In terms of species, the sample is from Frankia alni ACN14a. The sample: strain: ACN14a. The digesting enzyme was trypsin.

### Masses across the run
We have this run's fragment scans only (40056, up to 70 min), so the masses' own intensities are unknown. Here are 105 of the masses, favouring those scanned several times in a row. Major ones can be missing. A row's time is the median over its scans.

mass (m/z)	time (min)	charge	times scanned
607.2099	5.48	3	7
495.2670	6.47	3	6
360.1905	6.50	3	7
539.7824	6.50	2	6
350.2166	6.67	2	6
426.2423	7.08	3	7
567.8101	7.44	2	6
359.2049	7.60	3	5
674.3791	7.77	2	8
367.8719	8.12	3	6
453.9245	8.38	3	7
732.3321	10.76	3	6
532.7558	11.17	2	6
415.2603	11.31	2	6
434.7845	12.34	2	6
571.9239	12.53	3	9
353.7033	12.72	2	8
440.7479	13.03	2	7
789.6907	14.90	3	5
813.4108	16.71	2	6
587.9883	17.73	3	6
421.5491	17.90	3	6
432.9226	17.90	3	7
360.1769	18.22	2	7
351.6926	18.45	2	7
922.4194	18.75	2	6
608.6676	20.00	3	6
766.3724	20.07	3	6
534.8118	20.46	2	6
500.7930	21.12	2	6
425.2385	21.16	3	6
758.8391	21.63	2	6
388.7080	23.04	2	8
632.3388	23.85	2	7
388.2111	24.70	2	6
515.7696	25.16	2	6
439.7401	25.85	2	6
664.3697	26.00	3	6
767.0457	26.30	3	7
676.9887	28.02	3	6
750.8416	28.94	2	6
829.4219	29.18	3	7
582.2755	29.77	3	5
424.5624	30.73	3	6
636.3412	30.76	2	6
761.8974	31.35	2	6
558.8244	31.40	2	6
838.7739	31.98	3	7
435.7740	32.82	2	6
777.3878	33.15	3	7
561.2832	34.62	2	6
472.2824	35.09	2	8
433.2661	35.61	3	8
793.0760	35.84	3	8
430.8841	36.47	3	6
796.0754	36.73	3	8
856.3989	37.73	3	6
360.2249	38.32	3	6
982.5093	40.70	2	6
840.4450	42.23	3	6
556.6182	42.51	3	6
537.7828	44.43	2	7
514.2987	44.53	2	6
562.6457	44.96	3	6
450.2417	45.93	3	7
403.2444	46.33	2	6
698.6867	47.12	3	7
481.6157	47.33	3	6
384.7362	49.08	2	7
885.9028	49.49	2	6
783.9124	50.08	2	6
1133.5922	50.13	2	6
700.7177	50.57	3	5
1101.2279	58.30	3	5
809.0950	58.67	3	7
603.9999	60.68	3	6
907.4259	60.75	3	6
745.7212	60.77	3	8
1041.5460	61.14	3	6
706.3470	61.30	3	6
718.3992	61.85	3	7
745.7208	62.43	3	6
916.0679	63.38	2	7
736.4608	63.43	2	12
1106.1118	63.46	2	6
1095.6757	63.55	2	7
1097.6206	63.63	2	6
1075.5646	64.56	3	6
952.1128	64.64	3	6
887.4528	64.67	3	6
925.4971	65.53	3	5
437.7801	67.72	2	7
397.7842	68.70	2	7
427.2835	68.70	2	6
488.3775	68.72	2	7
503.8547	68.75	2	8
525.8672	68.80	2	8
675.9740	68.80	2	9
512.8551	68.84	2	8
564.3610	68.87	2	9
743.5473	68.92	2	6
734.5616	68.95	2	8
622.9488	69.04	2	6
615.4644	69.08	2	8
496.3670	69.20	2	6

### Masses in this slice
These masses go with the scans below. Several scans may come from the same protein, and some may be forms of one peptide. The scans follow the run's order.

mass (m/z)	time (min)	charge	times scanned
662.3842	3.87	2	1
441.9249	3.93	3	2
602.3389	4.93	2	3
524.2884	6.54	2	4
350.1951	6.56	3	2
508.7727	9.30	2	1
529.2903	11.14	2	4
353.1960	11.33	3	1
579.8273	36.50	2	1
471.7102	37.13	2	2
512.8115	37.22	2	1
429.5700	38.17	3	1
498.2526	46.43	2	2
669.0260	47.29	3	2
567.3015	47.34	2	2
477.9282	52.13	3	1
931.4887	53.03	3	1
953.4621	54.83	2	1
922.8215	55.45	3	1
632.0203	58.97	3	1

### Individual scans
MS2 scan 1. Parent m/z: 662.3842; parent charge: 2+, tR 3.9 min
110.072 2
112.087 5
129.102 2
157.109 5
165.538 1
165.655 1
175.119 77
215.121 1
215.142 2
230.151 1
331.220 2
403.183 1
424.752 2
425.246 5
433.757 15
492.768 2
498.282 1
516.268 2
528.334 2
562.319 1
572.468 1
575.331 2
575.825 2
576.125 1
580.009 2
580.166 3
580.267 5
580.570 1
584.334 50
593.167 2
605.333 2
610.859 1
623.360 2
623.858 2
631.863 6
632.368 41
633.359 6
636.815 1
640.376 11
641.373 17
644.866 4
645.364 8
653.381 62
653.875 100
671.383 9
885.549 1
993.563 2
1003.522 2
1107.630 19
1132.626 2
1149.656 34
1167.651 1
Labelled peaks: 175.12 y1 +R | 331.22 y2 +R | 653.38 y5 +PPQ | 433.76 y7^2 +GR | 498.28 y8^2 +E | 230.15 b2 +TK | 671.38 b6 | 993.56 b9 +PPQ | 1149.66 b10 +R | 575.33 b10^2 | 157.11 y1-18 | 425.25 y7-17^2 | 1132.63 b10-17 | 653.88 prec-17^2 | 112.09 imm R-17
Candidate peptides:
- TKVEGRPPQRR: 95%
Source protein: Two-component system response regulator (FRAAL6583, Q0RBI0)

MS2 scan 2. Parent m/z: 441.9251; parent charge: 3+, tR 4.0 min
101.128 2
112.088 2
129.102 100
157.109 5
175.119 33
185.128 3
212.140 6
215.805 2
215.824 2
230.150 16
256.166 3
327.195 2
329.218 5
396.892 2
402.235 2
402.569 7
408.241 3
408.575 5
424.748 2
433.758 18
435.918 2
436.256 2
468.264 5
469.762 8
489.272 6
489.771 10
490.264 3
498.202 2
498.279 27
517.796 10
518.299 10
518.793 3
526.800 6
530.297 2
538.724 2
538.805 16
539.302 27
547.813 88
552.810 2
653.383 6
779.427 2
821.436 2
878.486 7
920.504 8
The same neutral mass as scan 1, in a different charge state and at about the same time. The peaks in common include that scan's b2, y1, y5, y7^2 and y8^2.
Labelled peaks: 175.12 y1 +R | 653.38 y5 | 327.20 y5^2 | 433.76 y7^2 +GR | 498.28 y8^2 +E | 547.81 y9^2 +V | 408.24 y10^3 +K | 230.15 b2 +TK | 329.22 b3 +V | 157.11 y1-18 | 539.30 y4-17 | 489.27 y8-18^2 | 489.77 y8-17^2 | 538.81 y9-18^2 | 212.14 b2-18 | 435.92 prec-18^3 | 112.09 imm R-17 | 436.26 prec-18^3+i
Candidate peptides:
- TKVEGRPPQRR: 99%
Source protein: Two-component system response regulator (FRAAL6583, Q0RBI0)

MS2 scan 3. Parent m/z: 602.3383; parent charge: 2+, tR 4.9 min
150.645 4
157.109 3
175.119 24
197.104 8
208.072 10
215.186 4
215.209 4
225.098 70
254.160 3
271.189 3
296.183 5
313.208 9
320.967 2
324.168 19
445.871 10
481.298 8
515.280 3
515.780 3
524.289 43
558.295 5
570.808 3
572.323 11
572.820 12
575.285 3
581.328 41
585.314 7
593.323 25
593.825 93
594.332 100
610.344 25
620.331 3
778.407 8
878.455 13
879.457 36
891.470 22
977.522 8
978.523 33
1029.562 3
Labelled peaks: 175.12 y1 +R | 594.33 y5 | 891.47 y8 +PAE | 524.29 y9^2 +R | 313.21 b2 +RR | 481.30 b4 +PA | 610.34 b5 +E | 1029.56 b9 | 515.28 b9^2 | 157.11 y1-18 | 515.78 y9-17^2 | 296.18 b2-17 | 593.83 prec-17^2 | 254.16 internal RP
Candidate peptides:
- RRPAEPPPQR: 99%
Source protein: Two-component system response regulator (FRAAL6583, Q0RBI0)

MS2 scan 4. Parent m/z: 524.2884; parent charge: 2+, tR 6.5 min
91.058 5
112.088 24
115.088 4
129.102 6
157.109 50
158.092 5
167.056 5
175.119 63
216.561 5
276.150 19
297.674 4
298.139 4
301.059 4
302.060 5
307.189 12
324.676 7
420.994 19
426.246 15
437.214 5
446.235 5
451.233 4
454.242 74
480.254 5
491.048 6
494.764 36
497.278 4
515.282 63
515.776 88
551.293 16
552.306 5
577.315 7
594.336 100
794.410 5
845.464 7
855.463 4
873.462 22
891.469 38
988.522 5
Relative to scan 3, this peptide measures about 156.10 Da lighter. The peaks in common include that scan's y1, y5 and y8. Moved by the same mass, divided by the ion's charge: that scan's b5 to 454.24 (b4 here), b9 to 873.46 (b8 here), y9^2 to 446.24 (y8^2 here).
Labelled peaks: 175.12 y1 +R | 497.28 y4 +PPQ | 594.34 y5 +P | 297.67 y5^2 | 794.41 y7 +AE | 891.47 y8 +P | 446.24 y8^2 | 454.24 b4 | 551.29 b5 +P | 276.15 b5^2 | 324.68 b6^2 +P | 873.46 b8 +PQ | 157.11 y1-18 | 158.09 y1-17 | 480.25 y4-17 | 577.32 y5-17 | 307.19 b3-18 | 437.21 b4-17 | 426.25 a4 | 845.46 a8 | 515.28 prec-18^2 | 515.78 prec-17^2 | 298.14 internal PAE | 112.09 imm R-17
Candidate peptides:
- RPAEPPPQR: 99%
Source protein: Two-component system response regulator (FRAAL6583, Q0RBI0)

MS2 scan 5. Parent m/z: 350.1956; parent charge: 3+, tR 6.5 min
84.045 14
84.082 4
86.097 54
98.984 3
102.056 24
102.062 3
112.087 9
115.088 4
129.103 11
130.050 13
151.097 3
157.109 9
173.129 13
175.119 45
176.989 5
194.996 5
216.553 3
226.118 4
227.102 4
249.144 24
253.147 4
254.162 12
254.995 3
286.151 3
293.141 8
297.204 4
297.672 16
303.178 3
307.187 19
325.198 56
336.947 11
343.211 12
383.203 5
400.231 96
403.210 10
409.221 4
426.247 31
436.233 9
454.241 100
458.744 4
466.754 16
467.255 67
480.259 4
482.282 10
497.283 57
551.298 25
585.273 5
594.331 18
Labelled peaks: 175.12 y1 +R | 303.18 y2 +Q | 400.23 y3 +P | 497.28 y4 +P | 249.14 y4^2 | 594.33 y5 +P | 297.67 y5^2 | 254.16 b2 +RP | 325.20 b3 +A | 454.24 b4 +E | 551.30 b5 +P | 157.11 y1-18 | 286.15 y2-17 | 383.20 y3-17 | 480.26 y4-17 | 307.19 b3-18 | 436.23 b4-18 | 297.20 a3 | 426.25 a4 | 226.12 internal PQ | 227.10 internal EP | 84.05 imm E-18 | 102.06 imm E | 112.09 imm R-17
Candidate peptides:
- RPAEPPPQR via the M+1 peak: 99%
Source protein: Two-component system response regulator (FRAAL6583, Q0RBI0)

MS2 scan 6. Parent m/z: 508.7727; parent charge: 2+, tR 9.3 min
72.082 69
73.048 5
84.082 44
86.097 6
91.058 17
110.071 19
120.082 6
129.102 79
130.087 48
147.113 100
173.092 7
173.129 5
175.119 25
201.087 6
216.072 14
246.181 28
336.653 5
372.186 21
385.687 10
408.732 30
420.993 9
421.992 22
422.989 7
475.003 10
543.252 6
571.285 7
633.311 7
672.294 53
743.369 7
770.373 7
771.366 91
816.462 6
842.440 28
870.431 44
Labelled peaks: 147.11 y1 +K | 246.18 y2 +V | 816.46 y7 | 408.73 y7^2 | 201.09 b2 +AE | 543.25 b5 +ARD | 672.29 b6 +E | 336.65 b6^2 | 771.37 b7 +V | 870.43 b8 +V | 129.10 y1-18 | 130.09 y1-17 | 173.09 a2 | 743.37 a7 | 842.44 a8 | 72.08 imm V | 84.08 imm K-17
Candidate peptides:
- AEARDEVVK: 99%
Source protein: Golgi phosphoprotein 3 (GPP34) (FRAAL4814, Q0RGD3)

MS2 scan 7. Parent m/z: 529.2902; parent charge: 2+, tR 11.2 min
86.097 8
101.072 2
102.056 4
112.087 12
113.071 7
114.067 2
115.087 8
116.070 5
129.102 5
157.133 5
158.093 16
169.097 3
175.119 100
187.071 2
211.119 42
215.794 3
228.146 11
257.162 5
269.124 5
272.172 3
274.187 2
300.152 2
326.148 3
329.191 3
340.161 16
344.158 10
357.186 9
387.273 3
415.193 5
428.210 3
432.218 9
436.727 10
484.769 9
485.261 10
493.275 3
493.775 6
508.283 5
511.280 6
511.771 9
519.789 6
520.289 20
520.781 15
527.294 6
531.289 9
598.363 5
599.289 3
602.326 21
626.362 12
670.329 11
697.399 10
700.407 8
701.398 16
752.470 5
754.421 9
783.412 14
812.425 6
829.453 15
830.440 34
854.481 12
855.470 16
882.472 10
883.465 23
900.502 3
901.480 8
Labelled peaks: 175.12 y1 +R | 432.22 y4 +AGE | 531.29 y5 +V | 602.33 y6 +A | 701.40 y7 +V | 830.44 y8 +E | 493.78 y9^2 +R | 228.15 b2 +AR | 357.19 b3 +E | 527.29 b5 +VA | 626.36 b6 +V | 697.40 b7 +A | 754.42 b8 +G | 883.47 b9 +E | 158.09 y1-17 | 344.16 y3-17 | 415.19 y4-17 | 812.43 y8-18 | 484.77 y9-18^2 | 485.26 y9-17^2 | 211.12 b2-17 | 340.16 b3-17 | 329.19 a3 | 598.36 a6 | 855.47 a9 | 520.29 prec-18^2 | 520.78 prec-17^2 | 187.07 internal GE | 102.06 imm E | 112.09 imm R-17
Candidate peptides:
- AREVAVAGER: 99%
Source protein: Two-component system response regulator (FRAAL6583, Q0RBI0)

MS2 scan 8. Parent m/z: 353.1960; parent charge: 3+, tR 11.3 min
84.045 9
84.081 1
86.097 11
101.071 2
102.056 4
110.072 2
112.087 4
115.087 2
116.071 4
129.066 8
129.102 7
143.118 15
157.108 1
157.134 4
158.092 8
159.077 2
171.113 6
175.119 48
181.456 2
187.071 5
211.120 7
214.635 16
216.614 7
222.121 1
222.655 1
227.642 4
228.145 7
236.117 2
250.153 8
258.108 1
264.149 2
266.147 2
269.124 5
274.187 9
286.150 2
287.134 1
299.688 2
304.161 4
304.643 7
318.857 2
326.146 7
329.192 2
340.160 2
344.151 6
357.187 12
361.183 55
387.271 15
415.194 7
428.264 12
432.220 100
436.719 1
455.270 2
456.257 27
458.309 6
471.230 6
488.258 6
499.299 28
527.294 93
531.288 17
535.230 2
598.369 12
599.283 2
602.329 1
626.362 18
Same neutral mass as scan 7, at another charge and at about the same time. Recurring here: that scan's b2, b3, b5, b6, y1, y4, y5 and y6.
Labelled peaks: 175.12 y1 +R | 304.16 y2 +E | 361.18 y3 +G | 432.22 y4 +A | 216.61 y4^2 | 531.29 y5 +V | 266.15 y5^2 | 602.33 y6 +A | 228.15 b2 +AR | 357.19 b3 +E | 456.26 b4 +V | 527.29 b5 +A | 264.15 b5^2 | 626.36 b6 +V | 157.11 y1-18 | 158.09 y1-17 | 286.15 y2-18 | 287.13 y2-17 | 415.19 y4-17 | 211.12 b2-17 | 340.16 b3-17 | 329.19 a3 | 428.26 a4 | 499.30 a5 | 598.37 a6 | 101.07 internal AG-28 | 129.07 internal AG | 143.12 internal VA-28 | 159.08 internal GE-28 | 171.11 internal VA | 187.07 internal GE | 258.11 internal AGE | 84.05 imm E-18 | 102.06 imm E | 112.09 imm R-17
Candidate peptides:
- AREVAVAGER: 99%
Source protein: Two-component system response regulator (FRAAL6583, Q0RBI0)

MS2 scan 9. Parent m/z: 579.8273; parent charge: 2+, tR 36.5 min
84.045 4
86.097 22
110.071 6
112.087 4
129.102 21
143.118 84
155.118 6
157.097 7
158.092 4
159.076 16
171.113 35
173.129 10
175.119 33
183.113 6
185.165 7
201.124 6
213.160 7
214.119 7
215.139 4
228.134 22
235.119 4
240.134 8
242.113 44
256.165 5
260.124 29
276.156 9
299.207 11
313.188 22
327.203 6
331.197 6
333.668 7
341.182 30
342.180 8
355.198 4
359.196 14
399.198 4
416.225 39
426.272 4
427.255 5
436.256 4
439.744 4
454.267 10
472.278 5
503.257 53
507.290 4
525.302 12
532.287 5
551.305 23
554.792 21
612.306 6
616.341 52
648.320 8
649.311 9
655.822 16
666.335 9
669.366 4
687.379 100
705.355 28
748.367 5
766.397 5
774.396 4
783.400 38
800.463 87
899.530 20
Labelled peaks: 175.12 y1 +R | 416.23 y4 +GPS | 503.26 y5 +S | 616.34 y6 +L | 687.38 y7 +A | 899.53 y9 +VL | 159.08 b2 +TG | 260.12 b3 +T | 359.20 b4 +V | 472.28 b5 +L | 158.09 y1-17 | 342.18 y3-17 | 399.20 y4-17 | 669.37 y7-18 | 242.11 b3-18 | 341.18 b4-18 | 454.27 b5-18 | 525.30 b6-18 | 331.20 a4 | 173.13 internal TV-28 | 183.11 internal TV-18 | 185.17 internal VL-28 | 201.12 internal TV | 213.16 internal VL | 355.20 internal LSGP | 86.10 imm L/I | 112.09 imm R-17
Candidate peptides:
- TGTVLALSGPSR: 99%
Source protein: Golgi phosphoprotein 3 (GPP34) (FRAAL4814, Q0RGD3)
Likely interfering peptide: AVGVVSDTELVNGYRR, charge 3, m/z 578.97; its peaks: 171.11 b2 | 228.13 b3 | 327.20 b4 | 426.27 b5 | 551.31 y4

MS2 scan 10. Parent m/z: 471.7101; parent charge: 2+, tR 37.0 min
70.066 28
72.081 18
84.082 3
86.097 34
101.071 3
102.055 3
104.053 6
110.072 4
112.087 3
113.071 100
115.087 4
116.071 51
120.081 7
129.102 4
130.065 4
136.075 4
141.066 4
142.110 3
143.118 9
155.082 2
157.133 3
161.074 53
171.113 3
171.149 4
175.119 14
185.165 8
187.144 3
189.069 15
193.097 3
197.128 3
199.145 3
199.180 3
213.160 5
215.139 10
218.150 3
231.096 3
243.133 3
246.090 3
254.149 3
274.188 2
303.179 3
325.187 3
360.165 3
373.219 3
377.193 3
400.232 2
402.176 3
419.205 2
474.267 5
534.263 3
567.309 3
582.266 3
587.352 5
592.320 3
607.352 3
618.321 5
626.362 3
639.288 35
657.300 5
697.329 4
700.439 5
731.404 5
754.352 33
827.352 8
Labelled peaks: 116.07 y1 +P | 231.10 y2 +D | 534.26 y4 +RF | 697.33 y5 +Y | 754.35 y6 +G | 189.07 b2 +GM | 246.09 b3 +G | 827.35 b7 | 161.07 a2 | 377.19 internal GYR | 419.21 internal RFD | 582.27 internal YRFD | 70.07 imm P | 104.05 imm M | 112.09 imm R-17 | 120.08 imm F | 136.08 imm Y
Candidate peptides:
- GMGYRFDP: 98%
Source protein: Two-component system response regulator (FRAAL6583, Q0RBI0)

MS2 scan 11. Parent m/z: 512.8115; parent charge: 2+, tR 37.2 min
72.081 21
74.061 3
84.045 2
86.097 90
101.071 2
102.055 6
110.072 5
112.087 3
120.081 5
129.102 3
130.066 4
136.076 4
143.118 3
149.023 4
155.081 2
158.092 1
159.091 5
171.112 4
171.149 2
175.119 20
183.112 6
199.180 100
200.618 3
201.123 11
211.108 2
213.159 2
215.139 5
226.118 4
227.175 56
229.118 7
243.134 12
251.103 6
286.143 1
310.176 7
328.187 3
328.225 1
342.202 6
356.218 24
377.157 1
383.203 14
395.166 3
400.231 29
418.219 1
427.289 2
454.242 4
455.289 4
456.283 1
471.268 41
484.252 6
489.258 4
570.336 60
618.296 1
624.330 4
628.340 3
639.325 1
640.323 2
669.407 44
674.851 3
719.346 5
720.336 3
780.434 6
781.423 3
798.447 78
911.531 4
Labelled peaks: 175.12 y1 +R | 400.23 y3 +PQ | 471.27 y4 +A | 570.34 y5 +V | 669.41 y6 +V | 798.45 y7 +E | 911.53 y8 +L | 227.18 b2 +LL | 356.22 b3 +E | 455.29 b4 +V | 158.09 y1-17 | 383.20 y3-17 | 454.24 y4-17 | 780.43 y7-18 | 781.42 y7-17 | 199.18 a2 | 328.23 a3 | 427.29 a4 | 143.12 internal VA-28 | 171.11 internal VA | 201.12 internal EV-28 | 211.11 internal EV-18 | 215.14 internal LE-28 | 226.12 internal PQ | 229.12 internal EV | 243.13 internal LE | 310.18 internal EVV-18 | 328.19 internal EVV | 342.20 internal LEV | 72.08 imm V | 84.05 imm E-18 | 86.10 imm L/I | 101.07 imm Q | 102.06 imm E | 112.09 imm R-17
Candidate peptides:
- LLEVVAPQR: 99%
Source protein: Golgi phosphoprotein 3 (GPP34) (FRAAL4814, Q0RGD3)
Likely interfering peptide: EHQPDLVTEAGWR, charge 3, m/z 513.25; its peaks: 395.17 b3 | 418.22 y3 | 489.26 y4 | 618.30 y5 | 719.35 y6 | 720.34 b6

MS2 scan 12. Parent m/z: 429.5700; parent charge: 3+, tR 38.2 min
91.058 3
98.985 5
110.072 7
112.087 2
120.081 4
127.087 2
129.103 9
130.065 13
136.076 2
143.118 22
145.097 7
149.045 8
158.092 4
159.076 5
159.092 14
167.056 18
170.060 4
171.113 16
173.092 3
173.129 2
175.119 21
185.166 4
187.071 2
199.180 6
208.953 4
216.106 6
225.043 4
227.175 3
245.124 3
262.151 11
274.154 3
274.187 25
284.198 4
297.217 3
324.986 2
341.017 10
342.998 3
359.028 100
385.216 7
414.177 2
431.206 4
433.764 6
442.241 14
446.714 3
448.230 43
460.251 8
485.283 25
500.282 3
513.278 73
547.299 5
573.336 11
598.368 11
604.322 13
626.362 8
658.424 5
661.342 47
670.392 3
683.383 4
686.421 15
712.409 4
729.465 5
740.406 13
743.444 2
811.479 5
Labelled peaks: 175.12 y1 +R | 262.15 y2 +S | 448.23 y3 +W | 547.30 y4 +V | 274.15 y4^2 | 604.32 y5 +G | 661.34 y6 +G | 385.22 b3 +RLD | 442.24 b4 +G | 513.28 b5 +A | 626.36 b6 +I | 683.38 b7 +G | 740.41 b8 +G | 158.09 y1-17 | 245.12 y2-17 | 431.21 y3-17 | 216.11 y3-17^2 | 127.09 b2-17^2 | 485.28 a5 | 598.37 a6 | 712.41 a8 | 143.12 internal IG-28 | 171.11 internal IG | 112.09 imm R-17 | 159.09 imm W
Candidate peptides:
- RLDGAIGGVWSR: 99%
Source protein: Golgi phosphoprotein 3 (GPP34) (FRAAL4814, Q0RGD3)

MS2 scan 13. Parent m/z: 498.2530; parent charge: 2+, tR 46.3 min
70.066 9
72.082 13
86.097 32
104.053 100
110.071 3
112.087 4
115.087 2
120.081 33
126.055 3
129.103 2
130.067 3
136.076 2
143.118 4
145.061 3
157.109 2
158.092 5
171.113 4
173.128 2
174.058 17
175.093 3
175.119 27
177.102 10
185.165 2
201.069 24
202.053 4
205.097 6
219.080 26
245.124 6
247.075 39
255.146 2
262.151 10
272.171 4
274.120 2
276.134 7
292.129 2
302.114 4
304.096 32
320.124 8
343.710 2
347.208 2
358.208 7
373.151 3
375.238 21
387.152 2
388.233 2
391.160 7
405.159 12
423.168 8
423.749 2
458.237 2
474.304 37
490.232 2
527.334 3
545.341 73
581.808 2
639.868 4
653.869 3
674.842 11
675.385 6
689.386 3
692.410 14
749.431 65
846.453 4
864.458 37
Labelled peaks: 175.12 y1 +R | 262.15 y2 +S | 375.24 y3 +L | 474.30 y4 +V | 545.34 y5 +A | 692.41 y6 +F | 749.43 y7 +G | 864.46 y8 +D | 247.08 b2 +MD | 304.10 b3 +G | 157.11 y1-18 | 158.09 y1-17 | 245.12 y2-17 | 358.21 y3-17 | 527.33 y5-18 | 675.39 y6-17 | 846.45 y8-18 | 219.08 a2 | 143.12 internal AV-28 | 171.11 internal AV | 177.10 internal GF-28 | 205.10 internal GF | 276.13 internal GFA | 320.12 internal DGF | 391.16 internal DGFA | 72.08 imm V | 86.10 imm L/I | 104.05 imm M | 112.09 imm R-17 | 120.08 imm F
Candidate peptides:
- MDGFAVLSR: 99%
Source protein: Two-component system response regulator (FRAAL6583, Q0RBI0)

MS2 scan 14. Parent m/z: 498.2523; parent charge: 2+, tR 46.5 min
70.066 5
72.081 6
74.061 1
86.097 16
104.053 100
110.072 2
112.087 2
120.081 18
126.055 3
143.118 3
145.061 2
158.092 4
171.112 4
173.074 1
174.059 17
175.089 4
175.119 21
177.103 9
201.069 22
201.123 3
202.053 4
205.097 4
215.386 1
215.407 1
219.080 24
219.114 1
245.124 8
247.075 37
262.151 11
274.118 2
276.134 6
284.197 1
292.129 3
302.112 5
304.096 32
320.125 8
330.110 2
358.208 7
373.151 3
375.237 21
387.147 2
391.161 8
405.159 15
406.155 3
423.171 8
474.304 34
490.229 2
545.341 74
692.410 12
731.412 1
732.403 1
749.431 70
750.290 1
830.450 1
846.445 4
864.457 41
Same precursor as scan 13 and at about the same time. The peaks in common include that scan's y1, y2, y3, y4, y5, y6, y7 and y8.
Labelled peaks: 175.12 y1 +R | 262.15 y2 +S | 375.24 y3 +L | 474.30 y4 +V | 545.34 y5 +A | 692.41 y6 +F | 749.43 y7 +G | 864.46 y8 +D | 247.08 b2 +MD | 304.10 b3 +G | 158.09 y1-17 | 245.12 y2-17 | 358.21 y3-17 | 732.40 y7-17 | 846.45 y8-18 | 219.08 a2 | 143.12 internal AV-28 | 171.11 internal AV | 177.10 internal GF-28 | 201.12 internal LS | 205.10 internal GF | 219.11 internal FA | 276.13 internal GFA | 284.20 internal AVL | 320.13 internal DGF | 391.16 internal DGFA | 72.08 imm V | 86.10 imm L/I | 104.05 imm M | 112.09 imm R-17 | 120.08 imm F
Candidate peptides:
- MDGFAVLSR: 99%
Source protein: Two-component system response regulator (FRAAL6583, Q0RBI0)

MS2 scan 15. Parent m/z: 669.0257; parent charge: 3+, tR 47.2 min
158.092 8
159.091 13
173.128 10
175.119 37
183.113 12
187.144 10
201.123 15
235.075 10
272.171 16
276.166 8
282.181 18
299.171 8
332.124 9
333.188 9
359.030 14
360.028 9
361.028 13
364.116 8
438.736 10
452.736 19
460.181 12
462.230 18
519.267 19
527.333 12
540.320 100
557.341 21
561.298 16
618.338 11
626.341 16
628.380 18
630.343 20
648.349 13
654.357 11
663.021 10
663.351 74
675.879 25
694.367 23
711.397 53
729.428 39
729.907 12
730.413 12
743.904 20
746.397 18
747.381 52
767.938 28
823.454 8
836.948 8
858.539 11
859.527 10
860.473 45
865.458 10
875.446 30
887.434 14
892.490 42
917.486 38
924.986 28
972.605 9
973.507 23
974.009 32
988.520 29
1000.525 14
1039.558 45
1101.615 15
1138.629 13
Labelled peaks: 175.12 y1 +R | 276.17 y2 +T | 333.19 y3 +G | 519.27 y4 +W | 618.34 y5 +V | 746.40 y6 +Q | 875.45 y7 +E | 988.52 y8 +L | 1101.62 y9 +L | 924.99 y15^2 | 452.74 b7^2 | 630.34 b10^2 +LLE | 694.37 b11^2 +Q | 743.90 b12^2 +V | 836.95 b13^2 +W | 865.46 b14^2 +G | 158.09 y1-17 | 887.43 b7-17 | 1000.53 b8-17 | 663.02 prec-18^3 | 663.35 prec-17^3 | 159.09 imm W
Candidate peptides:
- RVFSREELLEQVWGTR: 99%
Source protein: Two-component system response regulator (FRAAL6583, Q0RBI0)
Likely interfering peptide: VTVFYTAPTAIR, charge 2, m/z 669.87; its peaks: 201.12 b2 | 557.34 y5 | 628.38 y6 | 729.43 y7 | 892.49 y8 | 1039.56 y9 | 1138.63 y10

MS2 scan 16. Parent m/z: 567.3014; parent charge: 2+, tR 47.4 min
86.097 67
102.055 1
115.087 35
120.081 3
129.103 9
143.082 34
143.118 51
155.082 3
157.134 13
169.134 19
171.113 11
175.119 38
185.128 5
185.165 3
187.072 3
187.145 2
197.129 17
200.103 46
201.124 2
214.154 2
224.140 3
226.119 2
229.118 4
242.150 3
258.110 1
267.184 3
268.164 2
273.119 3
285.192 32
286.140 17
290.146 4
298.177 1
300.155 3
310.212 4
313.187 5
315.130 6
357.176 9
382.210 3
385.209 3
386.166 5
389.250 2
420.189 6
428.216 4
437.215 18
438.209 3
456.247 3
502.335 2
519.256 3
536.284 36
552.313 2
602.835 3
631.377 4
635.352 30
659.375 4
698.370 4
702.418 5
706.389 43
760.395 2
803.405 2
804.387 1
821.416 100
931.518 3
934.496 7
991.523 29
Labelled peaks: 175.12 y1 +R | 290.15 y2 +D | 437.22 y3 +F | 536.28 y4 +V | 635.35 y5 +V | 706.39 y6 +A | 821.42 y7 +D | 934.50 y8 +I | 991.52 y9 +G | 143.08 b2 +AA | 200.10 b3 +G | 313.19 b4 +I | 428.22 b5 +D | 273.12 y2-17 | 420.19 y3-17 | 519.26 y4-17 | 803.41 y7-18 | 804.39 y7-17 | 115.09 a2 | 285.19 a4 | 143.12 internal GI-28 | 171.11 internal GI | 187.07 internal DA | 201.12 internal ID-28 | 229.12 internal ID | 242.15 internal AGI | 286.14 internal GID | 300.16 internal IDA | 357.18 internal AGID | 385.21 internal DAVV | 86.10 imm L/I | 120.08 imm F
Candidate peptides:
- AAGIDAVVFDR: 99%
Source protein: Large ribosomal subunit protein uL18 (rplR, Q0RRQ5)
Likely interfering peptide: LAPVLTTADLAELNKK, charge 3, m/z 566.33; its peaks: 185.13 b2 | 389.25 y3 | 502.34 y4 | 631.38 y5 | 702.42 y6

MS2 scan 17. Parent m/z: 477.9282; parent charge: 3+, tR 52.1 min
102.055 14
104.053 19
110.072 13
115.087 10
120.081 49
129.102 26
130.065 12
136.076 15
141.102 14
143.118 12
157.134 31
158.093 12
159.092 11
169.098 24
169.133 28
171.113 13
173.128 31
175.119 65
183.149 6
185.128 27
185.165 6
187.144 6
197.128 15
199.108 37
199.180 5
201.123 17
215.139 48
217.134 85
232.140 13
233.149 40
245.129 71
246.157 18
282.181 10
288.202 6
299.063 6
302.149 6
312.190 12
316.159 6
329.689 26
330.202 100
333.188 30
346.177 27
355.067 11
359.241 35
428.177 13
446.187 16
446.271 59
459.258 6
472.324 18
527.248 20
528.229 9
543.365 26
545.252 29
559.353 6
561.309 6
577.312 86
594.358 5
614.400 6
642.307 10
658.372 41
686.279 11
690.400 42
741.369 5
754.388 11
Labelled peaks: 175.12 y1 +R | 232.14 y2 +G | 333.19 y3 +T | 446.27 y4 +L | 577.31 y5 +M | 690.40 y6 +I | 446.19 b4 | 545.25 b5 +V | 642.31 b6 +P | 741.37 b7 +V | 158.09 y1-17 | 316.16 y3-17 | 428.18 b4-18 | 527.25 b5-18 | 528.23 b5-17 | 346.18 internal MLT | 102.06 imm E | 104.05 imm M
Candidate peptides:
- QTSEVPVIMLTGR via the M+1 peak: 99%
Source protein: Two-component system response regulator (FRAAL6583, Q0RBI0)

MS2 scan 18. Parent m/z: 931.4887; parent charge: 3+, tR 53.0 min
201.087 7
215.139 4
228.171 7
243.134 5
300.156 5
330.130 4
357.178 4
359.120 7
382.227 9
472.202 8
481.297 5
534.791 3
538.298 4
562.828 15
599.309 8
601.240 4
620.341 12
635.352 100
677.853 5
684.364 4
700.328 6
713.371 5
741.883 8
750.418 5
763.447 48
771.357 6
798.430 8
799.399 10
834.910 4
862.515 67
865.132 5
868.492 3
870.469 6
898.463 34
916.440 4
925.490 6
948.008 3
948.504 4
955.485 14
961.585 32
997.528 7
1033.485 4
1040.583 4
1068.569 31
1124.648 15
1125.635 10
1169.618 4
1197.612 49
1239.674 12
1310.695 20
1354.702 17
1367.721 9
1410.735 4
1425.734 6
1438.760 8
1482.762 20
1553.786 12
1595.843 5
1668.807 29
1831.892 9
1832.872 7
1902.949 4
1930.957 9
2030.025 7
Labelled peaks: 538.30 y4 | 635.35 y5 +P | 763.45 y6 +K | 382.23 y6^2 | 862.52 y7 +V | 961.59 y8 +V | 481.30 y8^2 | 1124.65 y9 +Y | 562.83 y9^2 | 1239.67 y10 +D | 620.34 y10^2 | 1354.70 y11 +D | 677.85 y11^2 | 1425.73 y12 +A | 713.37 y12^2 | 1482.76 y13 +G | 741.88 y13^2 | 1595.84 y14 +L | 798.43 y14^2 | 948.01 y17^2 +GLE | 997.53 y18^2 +V | 201.09 b2 +AE | 330.13 b3 +E | 700.33 b6 +VDR | 799.40 b7 +V | 898.46 b8 +V | 955.49 b9 +G | 1068.57 b10 +L | 534.79 b10^2 | 1197.61 b11 +E | 599.31 b11^2 | 1310.70 b12 +L | 1367.72 b13 +G | 684.36 b13^2 | 1438.76 b14 +A | 1553.79 b15 +D | 1668.81 b16 +D | 834.91 b16^2 | 916.44 b17^2 +Y | 1930.96 b18 +V | 2030.03 b19 +V | 870.47 a8 | 1169.62 a11 | 1902.95 a18 | 925.49 prec-18^3 | 215.14 internal LE-28 | 228.17 internal VK | 243.13 internal LE | 300.16 internal GLE | 357.18 internal LGAD | 359.12 internal GADD | 948.50 y17^2+i
Candidate peptides:
- AEEVDRVVGLELGADDYVVKPYSLR: 99%
Source protein: Two-component system response regulator (FRAAL6583, Q0RBI0)

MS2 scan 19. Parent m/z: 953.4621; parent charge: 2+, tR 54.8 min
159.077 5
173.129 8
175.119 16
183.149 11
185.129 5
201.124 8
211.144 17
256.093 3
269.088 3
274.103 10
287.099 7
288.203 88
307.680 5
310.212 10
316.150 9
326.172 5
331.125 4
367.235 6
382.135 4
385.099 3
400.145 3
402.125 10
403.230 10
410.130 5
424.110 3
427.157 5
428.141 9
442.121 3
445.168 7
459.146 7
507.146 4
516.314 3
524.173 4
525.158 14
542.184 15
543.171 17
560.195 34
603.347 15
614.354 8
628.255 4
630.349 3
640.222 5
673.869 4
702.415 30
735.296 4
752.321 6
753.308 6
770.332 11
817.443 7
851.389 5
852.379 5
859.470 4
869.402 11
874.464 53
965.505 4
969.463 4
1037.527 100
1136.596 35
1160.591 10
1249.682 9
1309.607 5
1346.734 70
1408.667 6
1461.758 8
Labelled peaks: 175.12 y1 +R | 288.20 y2 +L | 403.23 y3 +D | 516.31 y4 +I | 603.35 y5 +S | 702.42 y6 +V | 817.44 y7 +D | 874.46 y8 +G | 1037.53 y9 +Y | 1136.60 y10 +V | 1249.68 y11 +L | 1346.73 y12 +P | 673.87 y12^2 | 1461.76 y13 +D | 159.08 b2 +TG | 274.10 b3 +D | 331.13 b4 +G | 445.17 b5 +N | 560.20 b6 +D | 770.33 b8 +PL | 869.40 b9 +V | 256.09 b3-18 | 427.16 b5-18 | 428.14 b5-17 | 542.18 b6-18 | 543.17 b6-17 | 640.22 b7-17 | 752.32 b8-18 | 753.31 b8-17 | 851.39 b9-18 | 852.38 b9-17 | 173.13 internal SI-28 | 183.15 internal PL-28 | 201.12 internal SI | 211.14 internal PL | 287.10 internal DGN | 310.21 internal PLV | 316.15 internal SID | 326.17 internal DPL | 402.13 internal DGND
Candidate peptides:
- TGDGNDPLVYGDVSIDLR: 99%
Source protein: Two-component system response regulator (FRAAL6583, Q0RBI0)

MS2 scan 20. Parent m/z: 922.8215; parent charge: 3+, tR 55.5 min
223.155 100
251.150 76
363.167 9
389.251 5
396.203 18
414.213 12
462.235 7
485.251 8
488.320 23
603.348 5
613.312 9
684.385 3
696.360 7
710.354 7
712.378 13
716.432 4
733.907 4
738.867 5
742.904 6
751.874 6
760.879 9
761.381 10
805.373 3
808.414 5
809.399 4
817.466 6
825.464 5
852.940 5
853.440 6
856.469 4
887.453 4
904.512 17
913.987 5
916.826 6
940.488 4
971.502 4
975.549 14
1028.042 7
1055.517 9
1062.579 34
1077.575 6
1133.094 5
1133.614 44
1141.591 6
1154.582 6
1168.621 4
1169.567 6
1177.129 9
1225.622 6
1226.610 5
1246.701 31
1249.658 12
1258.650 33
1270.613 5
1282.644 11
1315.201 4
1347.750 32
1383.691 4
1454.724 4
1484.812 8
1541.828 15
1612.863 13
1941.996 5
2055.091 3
Labelled peaks: 389.25 y3 +TLR | 488.32 y4 +V | 603.35 y5 +D | 716.43 y6 +L | 904.51 y8 +ST | 975.55 y9 +A | 1062.58 y10 +S | 1133.61 y11 +A | 1246.70 y12 +L | 1347.75 y13 +T | 1484.81 y14 +H | 742.90 y14^2 | 1541.83 y15 +G | 1612.86 y16 +A | 856.47 y17^2 +V | 913.99 y18^2 +D | 1942.00 y19 +D | 971.50 y19^2 | 2055.09 y20 +I | 1028.04 y20^2 | 1077.58 y21^2 +V | 1177.13 y23^2 +AQ | 1258.65 y24^2 +Y | 1315.20 y25^2 +I | 251.15 b2 +HI | 414.21 b3 +Y | 485.25 b4 +A | 613.31 b5 +Q | 712.38 b6 +V | 825.46 b7 +I | 940.49 b8 +D | 1055.52 b9 +D | 1154.58 b10 +V | 1225.62 b11 +A | 1282.64 b12 +G | 710.35 b13^2 +H | 760.88 b14^2 +T | 852.94 b16^2 +LA | 733.91 y14-18^2 | 1133.09 y22-17^2 | 1168.62 y23-17^2 | 1249.66 y24-18^2 | 396.20 b3-18 | 462.24 b8-17^2 | 751.87 b14-18^2 | 808.41 b15-18^2 | 887.45 b17-18^2 | 223.16 a2 | 684.39 a6 | 916.83 prec-18^3 | 363.17 internal YAQ | 761.38 b14^2+i | 853.44 b16^2+i
Candidate peptides:
- HIYAQVIDDVAGHTLASASTLDVTLR: 99%
Source protein: Large ribosomal subunit protein uL18 (rplR, Q0RRQ5)

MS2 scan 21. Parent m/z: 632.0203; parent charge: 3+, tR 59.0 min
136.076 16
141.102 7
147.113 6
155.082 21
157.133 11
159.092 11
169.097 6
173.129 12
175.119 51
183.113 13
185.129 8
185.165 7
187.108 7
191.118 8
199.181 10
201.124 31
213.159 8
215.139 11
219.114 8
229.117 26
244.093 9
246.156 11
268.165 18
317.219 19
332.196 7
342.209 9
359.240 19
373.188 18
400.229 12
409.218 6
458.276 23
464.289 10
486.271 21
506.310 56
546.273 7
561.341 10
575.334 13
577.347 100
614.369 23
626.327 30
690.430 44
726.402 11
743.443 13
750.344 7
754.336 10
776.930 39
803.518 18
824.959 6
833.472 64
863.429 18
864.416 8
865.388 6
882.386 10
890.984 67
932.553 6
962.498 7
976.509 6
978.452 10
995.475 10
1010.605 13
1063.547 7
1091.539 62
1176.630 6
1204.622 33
Labelled peaks: 175.12 y1 +R | 246.16 y2 +A | 359.24 y3 +L | 506.31 y4 +F | 577.35 y5 +A | 690.43 y6 +L | 803.52 y7 +L | 932.55 y8 +E | 726.40 y12^2 | 776.93 y13^2 +T | 833.47 y14^2 +L | 890.98 y15^2 +D | 229.12 b2 +ID | 962.50 b8 | 1091.54 b9 +E | 546.27 b9^2 | 1204.62 b10 +L | 824.96 b14^2 | 201.12 a2 | 1063.55 a9 | 1176.63 a10 | 157.13 internal LA-28 | 185.13 internal LA | 191.12 internal AF-28 | 215.14 internal LT | 219.11 internal AF | 332.20 internal LAF | 136.08 imm Y
Candidate peptides:
- IDLTAREYELLAFLAR: 99%
Source protein: Two-component system response regulator (FRAAL6583, Q0RBI0)

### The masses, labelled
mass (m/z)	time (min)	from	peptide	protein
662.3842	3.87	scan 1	TKVEGRPPQRR	Two-component system response regulator (Q0RBI0)
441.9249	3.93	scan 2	TKVEGRPPQRR	Two-component system response regulator (Q0RBI0)
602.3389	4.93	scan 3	RRPAEPPPQR	Two-component system response regulator (Q0RBI0)
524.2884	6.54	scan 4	RPAEPPPQR	Two-component system response regulator (Q0RBI0)
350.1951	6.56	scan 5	RPAEPPPQR via the M+1 peak	Two-component system response regulator (Q0RBI0)
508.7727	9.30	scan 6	AEARDEVVK	Golgi phosphoprotein 3 (GPP34) (Q0RGD3)
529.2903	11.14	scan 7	AREVAVAGER	Two-component system response regulator (Q0RBI0)
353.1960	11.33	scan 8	AREVAVAGER	Two-component system response regulator (Q0RBI0)
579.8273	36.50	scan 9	TGTVLALSGPSR	Golgi phosphoprotein 3 (GPP34) (Q0RGD3)
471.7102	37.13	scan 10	GMGYRFDP	Two-component system response regulator (Q0RBI0)
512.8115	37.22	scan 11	LLEVVAPQR	Golgi phosphoprotein 3 (GPP34) (Q0RGD3)
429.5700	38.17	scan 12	RLDGAIGGVWSR	Golgi phosphoprotein 3 (GPP34) (Q0RGD3)
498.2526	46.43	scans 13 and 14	MDGFAVLSR	Two-component system response regulator (Q0RBI0)
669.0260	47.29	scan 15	RVFSREELLEQVWGTR	Two-component system response regulator (Q0RBI0)
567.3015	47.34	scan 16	AAGIDAVVFDR	rplR
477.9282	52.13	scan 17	QTSEVPVIMLTGR via the M+1 peak	Two-component system response regulator (Q0RBI0)
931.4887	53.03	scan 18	AEEVDRVVGLELGADDYVVKPYSLR	Two-component system response regulator (Q0RBI0)
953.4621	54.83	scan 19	TGDGNDPLVYGDVSIDLR	Two-component system response regulator (Q0RBI0)
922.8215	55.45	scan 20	HIYAQVIDDVAGHTLASASTLDVTLR	rplR
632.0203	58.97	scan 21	IDLTAREYELLAFLAR	Two-component system response regulator (Q0RBI0)

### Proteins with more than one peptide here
- Scans 1, 2, 3, 4, 5, 7, 8, 10, 13, 14, 15, 17, 18, 19 and 21: 11 peptides of Two-component system response regulator (FRAAL6583, Q0RBI0). These scans cover residues 31-39, 42-79, 91-144, 148-163, 179-189 and 196-203 of its 203 residues.
- Scans 6, 9, 11 and 12: 4 peptides of Golgi phosphoprotein 3 (GPP34) (FRAAL4814, Q0RGD3). These scans cover residues 85-96, 127-135 and 151-171 of its 220 residues.
- Scans 16 and 20: 2 peptides of Large ribosomal subunit protein uL18 (rplR, Q0RRQ5). These scans cover residues 18-43 and 66-76 of its 99 residues.